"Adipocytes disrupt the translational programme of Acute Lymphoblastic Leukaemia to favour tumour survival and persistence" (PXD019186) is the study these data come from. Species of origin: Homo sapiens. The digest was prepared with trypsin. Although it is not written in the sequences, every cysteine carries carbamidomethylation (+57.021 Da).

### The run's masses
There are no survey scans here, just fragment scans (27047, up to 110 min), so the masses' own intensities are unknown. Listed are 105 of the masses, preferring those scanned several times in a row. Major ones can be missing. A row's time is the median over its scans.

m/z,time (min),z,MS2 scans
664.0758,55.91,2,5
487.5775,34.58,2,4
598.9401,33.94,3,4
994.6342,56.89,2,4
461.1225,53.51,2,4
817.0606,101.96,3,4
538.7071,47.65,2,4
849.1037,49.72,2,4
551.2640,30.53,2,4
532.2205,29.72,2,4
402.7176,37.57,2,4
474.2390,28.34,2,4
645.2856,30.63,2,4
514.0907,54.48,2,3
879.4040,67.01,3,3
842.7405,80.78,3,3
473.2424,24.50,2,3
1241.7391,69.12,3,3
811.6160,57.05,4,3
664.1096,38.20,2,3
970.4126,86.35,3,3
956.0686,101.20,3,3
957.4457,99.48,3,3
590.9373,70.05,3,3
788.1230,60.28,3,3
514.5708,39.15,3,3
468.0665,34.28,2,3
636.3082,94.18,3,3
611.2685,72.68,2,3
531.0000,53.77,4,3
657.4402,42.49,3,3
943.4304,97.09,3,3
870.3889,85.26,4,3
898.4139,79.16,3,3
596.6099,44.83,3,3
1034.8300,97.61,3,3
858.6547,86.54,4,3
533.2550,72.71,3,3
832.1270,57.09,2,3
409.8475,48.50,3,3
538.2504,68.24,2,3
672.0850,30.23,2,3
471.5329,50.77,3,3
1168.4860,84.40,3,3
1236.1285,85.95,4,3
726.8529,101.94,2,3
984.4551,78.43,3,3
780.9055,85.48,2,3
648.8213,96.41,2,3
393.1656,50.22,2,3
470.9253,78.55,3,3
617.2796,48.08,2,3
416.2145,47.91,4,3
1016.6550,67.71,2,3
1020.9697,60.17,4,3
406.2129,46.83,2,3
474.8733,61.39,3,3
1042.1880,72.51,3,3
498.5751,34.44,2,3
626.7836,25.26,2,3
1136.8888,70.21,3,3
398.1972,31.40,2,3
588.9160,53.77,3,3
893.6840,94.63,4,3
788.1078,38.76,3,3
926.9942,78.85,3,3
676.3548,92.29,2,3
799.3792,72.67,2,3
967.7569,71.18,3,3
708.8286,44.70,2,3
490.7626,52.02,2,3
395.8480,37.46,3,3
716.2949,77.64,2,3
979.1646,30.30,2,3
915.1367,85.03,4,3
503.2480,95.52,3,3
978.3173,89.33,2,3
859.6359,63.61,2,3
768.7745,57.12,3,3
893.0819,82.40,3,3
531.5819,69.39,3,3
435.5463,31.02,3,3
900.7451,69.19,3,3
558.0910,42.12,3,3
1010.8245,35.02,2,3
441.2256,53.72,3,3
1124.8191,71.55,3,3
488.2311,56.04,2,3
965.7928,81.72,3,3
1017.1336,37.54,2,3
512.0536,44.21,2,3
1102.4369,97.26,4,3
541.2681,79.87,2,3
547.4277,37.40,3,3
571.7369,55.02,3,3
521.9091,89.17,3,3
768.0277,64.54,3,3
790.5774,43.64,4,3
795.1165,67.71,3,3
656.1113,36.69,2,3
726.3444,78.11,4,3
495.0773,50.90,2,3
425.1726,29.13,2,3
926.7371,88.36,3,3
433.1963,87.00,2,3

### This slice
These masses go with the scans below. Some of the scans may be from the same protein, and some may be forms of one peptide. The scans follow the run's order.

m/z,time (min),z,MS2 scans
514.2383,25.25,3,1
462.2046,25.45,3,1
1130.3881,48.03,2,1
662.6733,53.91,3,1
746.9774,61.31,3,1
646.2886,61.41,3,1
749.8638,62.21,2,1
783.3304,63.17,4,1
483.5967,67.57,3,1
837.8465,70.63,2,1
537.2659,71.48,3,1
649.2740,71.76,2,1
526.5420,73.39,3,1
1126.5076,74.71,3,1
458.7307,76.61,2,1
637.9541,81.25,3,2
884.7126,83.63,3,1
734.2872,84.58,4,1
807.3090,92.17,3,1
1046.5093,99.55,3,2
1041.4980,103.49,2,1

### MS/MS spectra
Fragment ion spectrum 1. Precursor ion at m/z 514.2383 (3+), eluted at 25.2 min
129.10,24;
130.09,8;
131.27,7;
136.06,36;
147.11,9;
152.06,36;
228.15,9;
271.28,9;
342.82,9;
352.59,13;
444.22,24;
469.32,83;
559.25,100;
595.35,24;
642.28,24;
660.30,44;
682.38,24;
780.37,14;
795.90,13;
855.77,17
Peptide call: RASEDTTSGS(+79.97)PPKK (95%)
From: Apoptosis inhibitor 5 (API5, Q9BZZ5)
Fragment annotation: 129.10 = y1-H2O+; 130.09 = y1-NH3+; 147.11 = y1+; 228.15 = b2+; 444.22 = b4+; 469.32 = y4+; 559.25 = b5+; 595.35 = y6-H3PO4+; 642.28 = b6-H2O+; 660.30 = b6+; 682.38 = y7-H3PO4+; 780.37 = y7+

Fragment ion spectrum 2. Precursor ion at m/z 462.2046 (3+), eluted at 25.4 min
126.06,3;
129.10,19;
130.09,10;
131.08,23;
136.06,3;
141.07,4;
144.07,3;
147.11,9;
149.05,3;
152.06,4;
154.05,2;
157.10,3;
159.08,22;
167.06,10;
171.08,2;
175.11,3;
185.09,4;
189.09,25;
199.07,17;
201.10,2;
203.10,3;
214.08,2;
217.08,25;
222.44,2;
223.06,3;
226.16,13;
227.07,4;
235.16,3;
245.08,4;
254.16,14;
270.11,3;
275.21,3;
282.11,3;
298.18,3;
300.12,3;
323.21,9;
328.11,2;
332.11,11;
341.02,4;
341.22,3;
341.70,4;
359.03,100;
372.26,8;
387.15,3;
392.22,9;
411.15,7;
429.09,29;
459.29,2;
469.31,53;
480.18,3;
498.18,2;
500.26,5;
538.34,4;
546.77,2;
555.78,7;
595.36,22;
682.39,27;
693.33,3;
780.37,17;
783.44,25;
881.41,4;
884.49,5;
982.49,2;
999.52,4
Relative to scan 1, this peptide measures about 156.10 Da lighter. The peaks in common include scan 1's y1+, y4+ and y7+.
Peptide call: ASEDTTSGS(+79.97)PPKK (99%)
From: Apoptosis inhibitor 5 (API5, Q9BZZ5)
Fragment annotation: 129.10 = y1-H2O+; 130.09 = y1-NH3+; 131.08 = a2+; 141.07 = b2-H2O+; 147.11 = y1+; 159.08 = b2+; 171.08 = internal-TS-H2O; 175.11 = internal-TT-CO; 185.09 = internal-TT-H2O; 189.09 = internal-TS; 199.07 = internal-SE-H2O; 203.10 = internal-TT; 217.08 = internal-SE; 226.16 = internal-PK; 227.07 = internal-ED-H2O; 235.16 = y4++; 245.08 = internal-ED; 270.11 = b3-H2O+; 275.21 = y2+; 298.18 = y6-H3PO4++; 323.21 = internal-PPK; 332.11 = internal-SED; 341.70 = y7-H3PO4++; 372.26 = y3+; 392.22 = y8-H3PO4++; 469.31 = y4+; 500.26 = y10-H3PO4++; 538.34 = y5-H3PO4+; 595.36 = y6-H3PO4+; 682.39 = y7-H3PO4+; 693.33 = y6+; 780.37 = y7+; 783.44 = y8-H3PO4+; 881.41 = y8+; 884.49 = y9-H3PO4+; 999.52 = y10-H3PO4+

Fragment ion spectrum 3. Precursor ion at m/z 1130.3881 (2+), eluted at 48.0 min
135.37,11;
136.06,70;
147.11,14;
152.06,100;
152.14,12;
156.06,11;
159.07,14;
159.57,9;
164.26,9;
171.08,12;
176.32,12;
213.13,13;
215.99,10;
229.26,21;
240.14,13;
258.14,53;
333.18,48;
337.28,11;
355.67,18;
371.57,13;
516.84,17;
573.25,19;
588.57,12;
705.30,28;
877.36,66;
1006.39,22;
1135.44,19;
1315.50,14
Peptide call: TGVTS(+79.97)TS(+79.97)DSEEEGDDQEGEK (20%); else TGVTSTS(+79.97)DS(+79.97)EEEGDDQEGEK (10%); else TGVTS(+79.97)TSDS(+79.97)EEEGDDQEGEK (10%); else TGVTST(+79.97)S(+79.97)DSEEEGDDQEGEK (10%)
The site of the modification is ambiguous.
From: PC4 and SFRS1-interacting protein (PSIP1, O75475), if the peptide is right
Fragment annotation (top candidate): 147.11 = y1+; 159.07 = b2+; 240.14 = b3-H2O+; 258.14 = b3+; 333.18 = y3+; 573.25 = y5-NH3+; 705.30 = y6+; 877.36 = y8+; 1006.39 = y9+; 1135.44 = y10+

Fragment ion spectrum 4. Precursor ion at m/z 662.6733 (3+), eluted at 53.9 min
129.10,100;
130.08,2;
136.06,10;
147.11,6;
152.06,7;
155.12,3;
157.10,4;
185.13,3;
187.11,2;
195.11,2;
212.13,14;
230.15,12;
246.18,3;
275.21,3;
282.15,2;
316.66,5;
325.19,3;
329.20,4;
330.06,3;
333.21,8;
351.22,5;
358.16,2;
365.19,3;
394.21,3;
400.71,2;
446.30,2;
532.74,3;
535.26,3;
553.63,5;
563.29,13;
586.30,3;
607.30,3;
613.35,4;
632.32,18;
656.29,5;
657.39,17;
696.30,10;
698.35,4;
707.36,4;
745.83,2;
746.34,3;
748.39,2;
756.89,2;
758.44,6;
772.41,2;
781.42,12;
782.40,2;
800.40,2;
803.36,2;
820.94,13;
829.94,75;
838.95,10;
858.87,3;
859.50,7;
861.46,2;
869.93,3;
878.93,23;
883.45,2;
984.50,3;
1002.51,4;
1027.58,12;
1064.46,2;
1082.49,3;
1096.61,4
Peptide call: TKPPRPDS(+79.97)PATTPNISVK (99%)
From: ETS-related transcription factor Elf-1 (ELF1, P32519)
Fragment annotation: 129.10 = y1-H2O+; 147.11 = y1+; 230.15 = b2+; 246.18 = y2+; 325.19 = internal-PNI; 329.20 = y6++; 333.21 = y3+; 351.22 = internal-PPR; 446.30 = y4+; 563.29 = internal-PPRPD; 657.39 = y6+; 758.44 = y7+; 781.42 = y15-H3PO4++; 829.94 = y16-H3PO4++; 859.50 = y8+; 861.46 = b8-H3PO4+; 869.93 = y16-H2O++; 878.93 = y16++; 1027.58 = y10+; 1096.61 = y11-H3PO4+

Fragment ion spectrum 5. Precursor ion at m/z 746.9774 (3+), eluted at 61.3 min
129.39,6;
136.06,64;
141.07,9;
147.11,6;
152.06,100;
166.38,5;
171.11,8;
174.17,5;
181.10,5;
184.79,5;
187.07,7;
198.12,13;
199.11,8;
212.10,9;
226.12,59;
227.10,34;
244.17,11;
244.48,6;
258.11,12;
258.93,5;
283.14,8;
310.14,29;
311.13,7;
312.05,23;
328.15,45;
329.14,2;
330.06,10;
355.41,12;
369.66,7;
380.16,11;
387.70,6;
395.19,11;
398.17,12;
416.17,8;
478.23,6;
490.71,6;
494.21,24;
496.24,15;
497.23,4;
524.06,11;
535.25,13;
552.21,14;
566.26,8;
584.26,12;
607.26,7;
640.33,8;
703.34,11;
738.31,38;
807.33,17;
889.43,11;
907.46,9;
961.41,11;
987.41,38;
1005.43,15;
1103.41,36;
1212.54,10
Peptide call: EGAASPAPETPQPTS(+79.97)PETS(+79.97)PK (80%); else EGAASPAPETPQPTS(+79.97)PET(+79.97)SPK (10%)
The site of the modification is ambiguous.
From: Coiled-coil domain-containing protein 9 (CCDC9, Q9Y3X0)
Fragment annotation (top candidate): 147.11 = y1+; 187.07 = b2+; 244.17 = y2+; 258.11 = b3+; 310.14 = internal-PET-H2O; 311.13 = b4-H2O+; 328.15 = internal-PET; 369.66 = y6++; 395.19 = internal-PAPE; 398.17 = b5-H2O+; 416.17 = b5+; 496.24 = internal-PAPET; 552.21 = y9++; 566.26 = b7-H2O+; 584.26 = b7+; 640.33 = y6-H3PO4+; 738.31 = y6+; 807.33 = y7-H3PO4+; 1005.43 = y9-H3PO4+; 1103.41 = y9+

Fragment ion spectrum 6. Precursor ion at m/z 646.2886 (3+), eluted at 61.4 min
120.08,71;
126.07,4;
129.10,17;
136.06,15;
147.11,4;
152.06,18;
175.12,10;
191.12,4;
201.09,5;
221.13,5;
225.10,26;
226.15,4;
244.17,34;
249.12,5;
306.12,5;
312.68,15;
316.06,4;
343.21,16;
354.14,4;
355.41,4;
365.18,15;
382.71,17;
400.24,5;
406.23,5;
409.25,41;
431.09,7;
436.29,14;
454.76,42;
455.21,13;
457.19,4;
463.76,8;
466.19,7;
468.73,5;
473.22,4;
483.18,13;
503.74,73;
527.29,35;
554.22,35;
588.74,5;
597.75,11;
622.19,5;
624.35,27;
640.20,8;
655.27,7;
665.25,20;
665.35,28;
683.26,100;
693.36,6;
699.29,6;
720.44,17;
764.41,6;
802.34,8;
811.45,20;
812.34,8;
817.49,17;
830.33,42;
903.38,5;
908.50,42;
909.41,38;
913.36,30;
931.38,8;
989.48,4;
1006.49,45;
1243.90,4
Peptide call: HSEEAEFTPPLKCS(+79.97)PK (99%)
From: DNA-directed RNA polymerase I subunit RPA43 (POLR1F, Q3B726)
Fragment annotation: 120.08 = imm(F); 129.10 = y1-H2O+; 147.11 = y1+; 201.09 = internal-EA; 221.13 = internal-FT-CO; 225.10 = b2+; 226.15 = y2-H2O+; 244.17 = y2+; 249.12 = internal-FT; 354.14 = b3+; 406.23 = y7-H3PO4++; 436.29 = internal-PPLK; 454.76 = y8-H3PO4++; 457.19 = b8-H2O++; 466.19 = b8++; 473.22 = y4-H3PO4+; 483.18 = b4+; 503.74 = y8++; 554.22 = b5+; 655.27 = a6+; 665.25 = b6-H2O+; 683.26 = b6+; 699.29 = y5+; 802.34 = a7+; 811.45 = y7-H3PO4+; 830.33 = b7+; 903.38 = a8+; 908.50 = y8-H3PO4+; 913.36 = b8-H2O+; 931.38 = b8+; 1006.49 = y8+

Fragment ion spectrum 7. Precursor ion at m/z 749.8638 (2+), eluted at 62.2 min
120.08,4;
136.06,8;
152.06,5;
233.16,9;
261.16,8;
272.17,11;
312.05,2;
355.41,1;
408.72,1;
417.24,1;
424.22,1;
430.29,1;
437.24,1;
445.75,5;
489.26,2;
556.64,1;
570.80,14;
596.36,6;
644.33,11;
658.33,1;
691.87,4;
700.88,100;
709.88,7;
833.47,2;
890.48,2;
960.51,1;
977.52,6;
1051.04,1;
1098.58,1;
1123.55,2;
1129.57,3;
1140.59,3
Peptide call: IFYSGPAS(+79.97)PARPR (90%)
From: ATPase family AAA domain-containing protein 2 (ATAD2, Q6PL18)
Fragment annotation: 120.08 = imm(F); 233.16 = a2+; 261.16 = b2+; 272.17 = y2+; 417.24 = y8-H3PO4++; 424.22 = b3+; 445.75 = y9-H3PO4++; 489.26 = y10-H3PO4++; 570.80 = y11-H3PO4++; 596.36 = y5+; 644.33 = y12-H3PO4++; 700.88 = parent-H3PO4++; 833.47 = y8-H3PO4+; 890.48 = y9-H3PO4+; 977.52 = y10-H3PO4+; 1129.57 = b11-H3PO4+; 1140.59 = y11-H3PO4+

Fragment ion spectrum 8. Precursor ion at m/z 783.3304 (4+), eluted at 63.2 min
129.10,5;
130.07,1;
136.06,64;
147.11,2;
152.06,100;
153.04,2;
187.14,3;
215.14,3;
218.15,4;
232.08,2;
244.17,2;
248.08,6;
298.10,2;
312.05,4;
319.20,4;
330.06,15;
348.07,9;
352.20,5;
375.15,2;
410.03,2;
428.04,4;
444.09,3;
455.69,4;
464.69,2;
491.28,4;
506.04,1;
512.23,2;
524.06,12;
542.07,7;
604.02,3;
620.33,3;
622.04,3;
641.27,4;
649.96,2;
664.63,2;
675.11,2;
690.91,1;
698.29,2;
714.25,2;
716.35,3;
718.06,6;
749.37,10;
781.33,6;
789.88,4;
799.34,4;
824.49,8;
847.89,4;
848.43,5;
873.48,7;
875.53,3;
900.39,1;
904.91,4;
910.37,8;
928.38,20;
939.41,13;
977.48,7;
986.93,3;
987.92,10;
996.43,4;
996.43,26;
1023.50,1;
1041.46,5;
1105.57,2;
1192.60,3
Peptide call: TLHCEGTEINS(+79.97)DDEQESKEVEETATAK (98%)
From: Condensin complex subunit 3 (NCAPG, Q9BPX3)
Fragment annotation: 129.10 = y1-H2O+; 147.11 = y1+; 187.14 = a2+; 215.14 = b2+; 218.15 = y2+; 319.20 = y3+; 352.20 = b3+; 455.69 = b8-H2O++; 464.69 = b8++; 491.28 = y5+; 512.23 = b4+; 620.33 = y6+; 641.27 = b5+; 698.29 = b6+; 716.35 = y13-H2O++; 749.37 = y7+; 781.33 = b7-H2O+; 789.88 = y14++; 799.34 = b7+; 900.39 = a8+; 904.91 = y16++; 910.37 = b8-H2O+; 928.38 = b8+; 939.41 = y17-H3PO4++; 977.48 = y9+; 996.43 = y18-H3PO4++; 1041.46 = b9+; 1105.57 = y10+; 1192.60 = y11+

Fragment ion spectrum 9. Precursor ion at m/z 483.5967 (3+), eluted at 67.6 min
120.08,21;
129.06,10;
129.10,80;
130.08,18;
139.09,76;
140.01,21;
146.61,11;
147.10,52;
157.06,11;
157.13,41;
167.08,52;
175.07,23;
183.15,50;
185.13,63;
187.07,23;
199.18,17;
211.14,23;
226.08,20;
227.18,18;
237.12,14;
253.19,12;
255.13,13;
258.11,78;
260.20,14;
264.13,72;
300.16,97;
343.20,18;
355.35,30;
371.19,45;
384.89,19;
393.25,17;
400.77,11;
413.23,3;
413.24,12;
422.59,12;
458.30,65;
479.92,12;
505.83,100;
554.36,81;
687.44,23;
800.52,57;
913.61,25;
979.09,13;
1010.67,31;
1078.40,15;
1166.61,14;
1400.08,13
Peptide call: SSS(+79.97)PPILTKPTLK (80%); else SS(+79.97)SPPILTKPTLK (10%); else S(+79.97)SSPPILTKPTLK (10%)
The site of the modification is ambiguous.
From: Histone acetyltransferase KAT6A (KAT6A, Q92794)
Fragment annotation (top candidate): 130.08 = y1-NH3+; 157.06 = b2-H2O+; 175.07 = b2+; 260.20 = y2+; 458.30 = y4+; 505.83 = y9++; 554.36 = y10++; 687.44 = y6+; 800.52 = y7+; 913.61 = y8+; 1010.67 = y9+

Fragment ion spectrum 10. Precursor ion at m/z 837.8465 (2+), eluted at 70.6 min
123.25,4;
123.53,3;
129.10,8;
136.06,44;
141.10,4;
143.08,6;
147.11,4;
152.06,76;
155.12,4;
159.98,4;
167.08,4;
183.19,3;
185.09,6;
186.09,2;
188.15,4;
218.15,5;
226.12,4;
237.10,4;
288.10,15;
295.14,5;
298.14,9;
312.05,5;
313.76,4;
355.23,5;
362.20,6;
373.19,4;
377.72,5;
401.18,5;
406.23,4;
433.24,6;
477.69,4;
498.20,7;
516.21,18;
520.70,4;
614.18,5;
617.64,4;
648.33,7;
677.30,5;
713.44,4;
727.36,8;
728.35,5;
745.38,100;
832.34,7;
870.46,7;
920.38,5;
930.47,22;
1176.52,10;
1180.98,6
Peptide call: SMS(+79.97)LDMGQPSQANTK (50%); else S(+79.97)MSLDMGQPSQANTK (45%)
The site of the modification is ambiguous.
From: Neurofibromin (NF1, P21359)
Fragment annotation (top candidate): 129.10 = y1-H2O+; 147.11 = y1+; 167.08 = internal-PS-H2O; 185.09 = internal-PS; 186.09 = internal-GQ; 226.12 = internal-QP; 288.10 = b3-H3PO4+; 362.20 = y3+; 373.19 = y7++; 401.18 = b4-H3PO4+; 433.24 = y4+; 516.21 = b5-H3PO4+; 614.18 = b5+; 648.33 = y6+; 727.36 = y7-H2O+; 728.35 = y7-NH3+; 745.38 = y7+; 832.34 = b8-H3PO4+; 930.47 = y9+; 1176.52 = y11+

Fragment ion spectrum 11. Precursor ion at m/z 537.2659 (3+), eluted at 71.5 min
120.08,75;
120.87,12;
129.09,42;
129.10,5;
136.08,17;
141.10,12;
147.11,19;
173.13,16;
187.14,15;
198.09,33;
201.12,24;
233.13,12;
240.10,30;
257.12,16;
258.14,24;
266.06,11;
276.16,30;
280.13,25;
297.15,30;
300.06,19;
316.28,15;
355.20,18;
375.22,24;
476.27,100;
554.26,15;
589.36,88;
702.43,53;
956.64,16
Peptide call: S(+79.97)QVEQQQLITVEK (99%)
From: ATPase family AAA domain-containing protein 2 (ATAD2, Q6PL18)
Fragment annotation: 147.11 = y1+; 173.13 = internal-TV-CO; 198.09 = b2-H3PO4+; 201.12 = internal-TV; 257.12 = internal-QQ; 258.14 = y2-H2O+; 276.16 = y2+; 297.15 = b3-H3PO4+; 375.22 = y3+; 476.27 = y4+; 554.26 = b5-H3PO4+; 589.36 = y5+; 702.43 = y6+

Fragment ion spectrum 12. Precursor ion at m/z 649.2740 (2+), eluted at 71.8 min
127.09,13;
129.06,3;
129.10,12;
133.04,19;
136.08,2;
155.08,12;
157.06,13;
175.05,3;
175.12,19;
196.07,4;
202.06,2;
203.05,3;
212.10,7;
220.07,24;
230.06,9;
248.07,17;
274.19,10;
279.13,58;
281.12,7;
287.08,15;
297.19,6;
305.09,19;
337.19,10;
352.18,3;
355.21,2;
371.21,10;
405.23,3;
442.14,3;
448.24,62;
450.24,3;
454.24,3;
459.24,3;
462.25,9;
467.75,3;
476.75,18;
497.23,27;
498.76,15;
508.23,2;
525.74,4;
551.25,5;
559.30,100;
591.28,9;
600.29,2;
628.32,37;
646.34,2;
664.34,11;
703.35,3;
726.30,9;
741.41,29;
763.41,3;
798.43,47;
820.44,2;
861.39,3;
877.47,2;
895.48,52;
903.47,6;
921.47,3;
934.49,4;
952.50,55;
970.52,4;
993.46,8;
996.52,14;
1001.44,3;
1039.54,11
Peptide call: CSGPGLS(+79.97)PGMVR (99%)
From: Filamin-A (FLNA, P21333)
Fragment annotation: 127.09 = internal-GP-CO; 133.04 = a1+; 155.08 = internal-GP; 175.12 = y1+; 212.10 = internal-GPG; 220.07 = a2+; 230.06 = b2-H2O+; 248.07 = b2+; 274.19 = y2+; 287.08 = b3-H2O+; 305.09 = b3+; 371.21 = y7-H3PO4++; 405.23 = y3+; 448.24 = y9-H3PO4++; 462.25 = y4+; 476.75 = y10-H3PO4++; 497.23 = y9++; 525.74 = y10++; 559.30 = y5+; 600.29 = parent-H3PO4++; 628.32 = y6-H3PO4+; 726.30 = y6+; 741.41 = y7-H3PO4+; 798.43 = y8-H3PO4+; 895.48 = y9-H3PO4+; 952.50 = y10-H3PO4+; 993.46 = y9+; 1039.54 = y11-H3PO4+

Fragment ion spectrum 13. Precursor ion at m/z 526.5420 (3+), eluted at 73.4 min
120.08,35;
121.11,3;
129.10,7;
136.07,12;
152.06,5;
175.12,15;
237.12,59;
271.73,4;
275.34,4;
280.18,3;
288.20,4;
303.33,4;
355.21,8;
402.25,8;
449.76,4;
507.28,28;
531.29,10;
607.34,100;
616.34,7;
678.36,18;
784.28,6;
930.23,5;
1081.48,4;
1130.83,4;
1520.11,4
Peptide call: GSGTAS(+79.97)DDEFENLR (40%); else GSGT(+79.97)ASDDEFENLR (25%); else GS(+79.97)GTASDDEFENLR (25%)
The site of the modification is ambiguous.
From: E3 ubiquitin-protein ligase HUWE1 (HUWE1, Q7Z6Z7)
Fragment annotation (top candidate): 120.08 = imm(F); 175.12 = y1+; 288.20 = y2+; 402.25 = y3+; 531.29 = y4+; 678.36 = y5+

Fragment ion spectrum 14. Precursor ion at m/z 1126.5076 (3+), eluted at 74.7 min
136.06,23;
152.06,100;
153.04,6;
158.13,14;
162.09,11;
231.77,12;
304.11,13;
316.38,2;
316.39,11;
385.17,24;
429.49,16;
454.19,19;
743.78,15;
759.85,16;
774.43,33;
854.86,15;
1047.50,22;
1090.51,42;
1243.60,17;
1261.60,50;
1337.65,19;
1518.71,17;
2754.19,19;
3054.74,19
Peptide call: ESSVSVTS(+79.97)PSGVSSSTSGGVSSTSNMHGSLLQEK (30%); else ESSVSVTSPS(+79.97)GVSSSTSGGVSSTSNMHGSLLQEK (5%)
The site of the modification is ambiguous.
From: Nuclear receptor coactivator 3 (NCOA3, Q9Y6Q9), if the peptide is right
Fragment annotation (top candidate): 304.11 = b3+; 385.17 = b4-H2O+; 774.43 = y7+; 1047.50 = y21++; 1243.60 = y11+; 1518.71 = y14+

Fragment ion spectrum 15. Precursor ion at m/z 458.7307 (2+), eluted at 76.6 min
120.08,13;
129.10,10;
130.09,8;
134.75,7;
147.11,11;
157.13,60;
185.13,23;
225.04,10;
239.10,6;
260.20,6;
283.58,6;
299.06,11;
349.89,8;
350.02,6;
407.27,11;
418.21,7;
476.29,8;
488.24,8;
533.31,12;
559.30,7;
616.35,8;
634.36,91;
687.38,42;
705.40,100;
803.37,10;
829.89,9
Peptide call: IATGS(+79.97)FLK (98%)
From: Bifunctional phosphoribosylaminoimidazole carboxylase/phosphoribosylaminoimidazole succinocarboxamide synthetase (PAICS, P22234)
Fragment annotation: 120.08 = imm(F); 129.10 = y1-H2O+; 130.09 = y1-NH3+; 147.11 = y1+; 157.13 = a2+; 185.13 = b2+; 260.20 = y2+; 407.27 = y3+; 476.29 = y4-H3PO4+; 533.31 = y5-H3PO4+; 634.36 = y6-H3PO4+; 705.40 = y7-H3PO4+; 803.37 = y7+

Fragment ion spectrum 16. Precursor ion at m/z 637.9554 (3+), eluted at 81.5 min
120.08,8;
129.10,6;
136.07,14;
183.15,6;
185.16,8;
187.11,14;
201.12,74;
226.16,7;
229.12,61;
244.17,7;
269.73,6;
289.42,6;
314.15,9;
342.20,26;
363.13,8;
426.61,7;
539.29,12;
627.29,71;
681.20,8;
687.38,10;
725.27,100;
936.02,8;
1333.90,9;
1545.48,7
Peptide call: DLLVSSGSNNSLPCGS(+79.97)PK (60%)
From: Protein PRR14L (PRR14L, Q5THK1), if the peptide is right
Fragment annotation: 129.10 = y1-H2O+; 187.11 = internal-VS; 201.12 = a2+; 226.16 = y2-H2O+; 229.12 = b2+; 244.17 = y2+; 314.15 = y6-H3PO4++; 342.20 = b3+; 363.13 = y6++; 627.29 = y6-H3PO4+; 725.27 = y6+

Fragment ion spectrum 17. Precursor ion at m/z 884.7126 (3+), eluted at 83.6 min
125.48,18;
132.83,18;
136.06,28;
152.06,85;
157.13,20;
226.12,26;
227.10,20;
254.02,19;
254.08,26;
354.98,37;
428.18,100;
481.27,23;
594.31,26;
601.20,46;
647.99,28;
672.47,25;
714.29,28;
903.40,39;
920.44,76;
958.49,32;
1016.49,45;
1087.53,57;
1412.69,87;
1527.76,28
Peptide call: S(+79.97)CDGQALPSQDPEVALSLSCGHSR via the M+1 peak (90%)
From: Ubiquitin carboxyl-terminal hydrolase 34 (USP34, Q70CQ2)
Fragment annotation: 227.10 = internal-PE; 428.18 = internal-PSQD; 601.20 = b6-H3PO4+; 714.29 = b7-H3PO4+; 903.40 = y8+; 920.44 = y17++; 1016.49 = y9+; 1087.53 = y10+; 1412.69 = y13+

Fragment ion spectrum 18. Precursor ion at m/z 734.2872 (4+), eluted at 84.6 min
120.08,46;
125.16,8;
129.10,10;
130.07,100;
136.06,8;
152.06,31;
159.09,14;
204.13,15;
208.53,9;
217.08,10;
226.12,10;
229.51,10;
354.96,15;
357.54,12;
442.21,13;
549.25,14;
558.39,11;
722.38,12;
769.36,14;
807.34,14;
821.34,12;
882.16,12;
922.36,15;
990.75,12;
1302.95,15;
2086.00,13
Peptide call: LHKTEDGGWEWS(+79.97)DDEFDEESEEGK (40%); else LHKT(+79.97)EDGGWEWSDDEFDEESEEGK (20%)
The site of the modification is ambiguous.
From: Serine/threonine-protein kinase OSR1 (OXSR1, O95747), if the peptide is right
Fragment annotation (top candidate): 120.08 = imm(F); 129.10 = y1-H2O+; 159.09 = imm(W); 204.13 = y2+; 549.25 = y5+; 807.34 = y7+; 922.36 = y8+

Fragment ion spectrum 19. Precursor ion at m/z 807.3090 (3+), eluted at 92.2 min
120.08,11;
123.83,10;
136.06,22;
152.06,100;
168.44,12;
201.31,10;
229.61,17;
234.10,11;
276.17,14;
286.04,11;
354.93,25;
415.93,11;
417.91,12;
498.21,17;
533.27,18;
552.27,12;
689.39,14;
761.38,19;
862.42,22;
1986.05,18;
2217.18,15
Peptide call: S(+79.97)LHGEFSAS(+79.97)DS(+79.97)SLTDIQETR (5%); else S(+79.97)LHGEFS(+79.97)ASDS(+79.97)SLTDIQETR (5%); else SLHGEFS(+79.97)AS(+79.97)DS(+79.97)SLTDIQETR (5%); else S(+79.97)LHGEFS(+79.97)AS(+79.97)DSSLTDIQETR (5%)
The site of the modification is ambiguous.
From: Signal-induced proliferation-associated 1-like protein 1 (SIPA1L1, O43166), if the peptide is right
Fragment annotation (top candidate): 120.08 = imm(F); 276.17 = y2+; 533.27 = y4+; 761.38 = y6+; 862.42 = y7+

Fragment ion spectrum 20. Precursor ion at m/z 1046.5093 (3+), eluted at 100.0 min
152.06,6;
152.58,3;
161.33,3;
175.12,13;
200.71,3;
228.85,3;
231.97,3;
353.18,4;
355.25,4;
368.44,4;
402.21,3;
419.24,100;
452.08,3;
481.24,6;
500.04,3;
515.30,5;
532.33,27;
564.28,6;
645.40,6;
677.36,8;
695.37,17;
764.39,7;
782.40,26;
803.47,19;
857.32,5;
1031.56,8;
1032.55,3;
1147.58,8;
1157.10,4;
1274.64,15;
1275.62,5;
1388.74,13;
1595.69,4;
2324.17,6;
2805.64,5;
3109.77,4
Peptide call: PGPTQTLSPNGENNNDIIQDNN(+0.98)GTIIPFR (80%)
From: Microtubule-associated protein RP/EB family member 2 (MAPRE2, Q15555), if the peptide is right
Fragment annotation: 175.12 = y1+; 353.18 = b4+; 402.21 = y3-NH3+; 419.24 = y3+; 481.24 = b5+; 515.30 = y4-NH3+; 532.33 = y4+; 564.28 = b6-H2O+; 645.40 = y5+; 677.36 = b7-H2O+; 695.37 = b7+; 764.39 = b8-H2O+; 782.40 = b8+; 803.47 = y7+; 1032.55 = y9+; 1147.58 = y10+; 1275.62 = y11+

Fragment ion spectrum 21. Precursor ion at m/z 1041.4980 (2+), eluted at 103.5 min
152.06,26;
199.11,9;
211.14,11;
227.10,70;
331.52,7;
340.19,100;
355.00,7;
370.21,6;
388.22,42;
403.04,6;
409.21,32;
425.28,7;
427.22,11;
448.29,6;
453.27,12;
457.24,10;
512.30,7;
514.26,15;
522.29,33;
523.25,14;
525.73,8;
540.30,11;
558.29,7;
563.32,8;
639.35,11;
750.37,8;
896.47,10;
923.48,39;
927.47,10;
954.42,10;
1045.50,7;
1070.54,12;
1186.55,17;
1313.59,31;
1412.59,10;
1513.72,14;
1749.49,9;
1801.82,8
Peptide call: IPEISIQDMTAQVTS(+79.97)PSGK (95%)
From: Filamin-A (FLNA, P21333)
Fragment annotation: 211.14 = b2+; 340.19 = b3+; 370.21 = y4-H2O+; 388.22 = y4+; 425.28 = a4+; 427.22 = internal-PEIS; 453.27 = b4+; 457.24 = y5-H3PO4+; 522.29 = b5-H2O+; 540.30 = b5+; 558.29 = y6-H3PO4+; 896.47 = b8+; 954.42 = y9+; 1412.59 = y13-NH3+

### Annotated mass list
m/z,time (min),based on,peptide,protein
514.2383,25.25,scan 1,RASEDTTSGS(+79.97)PPKK,API5
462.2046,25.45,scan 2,ASEDTTSGS(+79.97)PPKK,API5
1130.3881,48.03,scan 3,TGVTS(+79.97)TS(+79.97)DSEEEGDDQEGEK (only a guess),"PSIP1, if the peptide is right"
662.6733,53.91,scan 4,TKPPRPDS(+79.97)PATTPNISVK,ELF1
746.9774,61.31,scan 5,EGAASPAPETPQPTS(+79.97)PETS(+79.97)PK (site uncertain),CCDC9
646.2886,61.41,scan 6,HSEEAEFTPPLKCS(+79.97)PK,POLR1F
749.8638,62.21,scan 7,IFYSGPAS(+79.97)PARPR,ATAD2
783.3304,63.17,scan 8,TLHCEGTEINS(+79.97)DDEQESKEVEETATAK,NCAPG
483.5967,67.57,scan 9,SSS(+79.97)PPILTKPTLK (site uncertain),KAT6A
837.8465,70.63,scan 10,SMS(+79.97)LDMGQPSQANTK (site uncertain),NF1
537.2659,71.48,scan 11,S(+79.97)QVEQQQLITVEK,ATAD2
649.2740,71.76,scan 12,CSGPGLS(+79.97)PGMVR,FLNA
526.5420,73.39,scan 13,GSGTAS(+79.97)DDEFENLR (site uncertain),HUWE1
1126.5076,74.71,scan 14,ESSVSVTS(+79.97)PSGVSSSTSGGVSSTSNMHGSLLQEK (only a guess),"NCOA3, if the peptide is right"
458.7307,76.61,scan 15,IATGS(+79.97)FLK,PAICS
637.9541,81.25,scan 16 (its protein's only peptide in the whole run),DLLVSSGSNNSLPCGS(+79.97)PK (uncertain),"PRR14L, if the peptide is right (rests on one peptide)"
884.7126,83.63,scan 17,S(+79.97)CDGQALPSQDPEVALSLSCGHSR via the M+1 peak,USP34
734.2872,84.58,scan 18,LHKTEDGGWEWS(+79.97)DDEFDEESEEGK (only a guess),"OXSR1, if the peptide is right"
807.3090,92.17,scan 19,S(+79.97)LHGEFSAS(+79.97)DS(+79.97)SLTDIQETR (only a guess),"SIPA1L1, if the peptide is right"
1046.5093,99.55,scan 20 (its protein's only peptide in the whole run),PGPTQTLSPNGENNNDIIQDNN(+0.98)GTIIPFR (uncertain),"MAPRE2, if the peptide is right (rests on one peptide)"
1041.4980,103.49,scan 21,IPEISIQDMTAQVTS(+79.97)PSGK,FLNA

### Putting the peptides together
- Scans 1 and 2: 2 peptides of Apoptosis inhibitor 5 (API5, Q9BZZ5). These scans cover residues 455-468 of its 524 residues.
- Scans 7 and 11: 2 peptides of ATPase family AAA domain-containing protein 2 (ATAD2, Q6PL18). These scans cover residues 320-332 and 1302-1314 of its 1390 residues.
- Scans 12 and 21: 2 peptides of Filamin-A (FLNA, P21333). These scans cover residues 1453-1464 and 2166-2184 of its 2647 residues.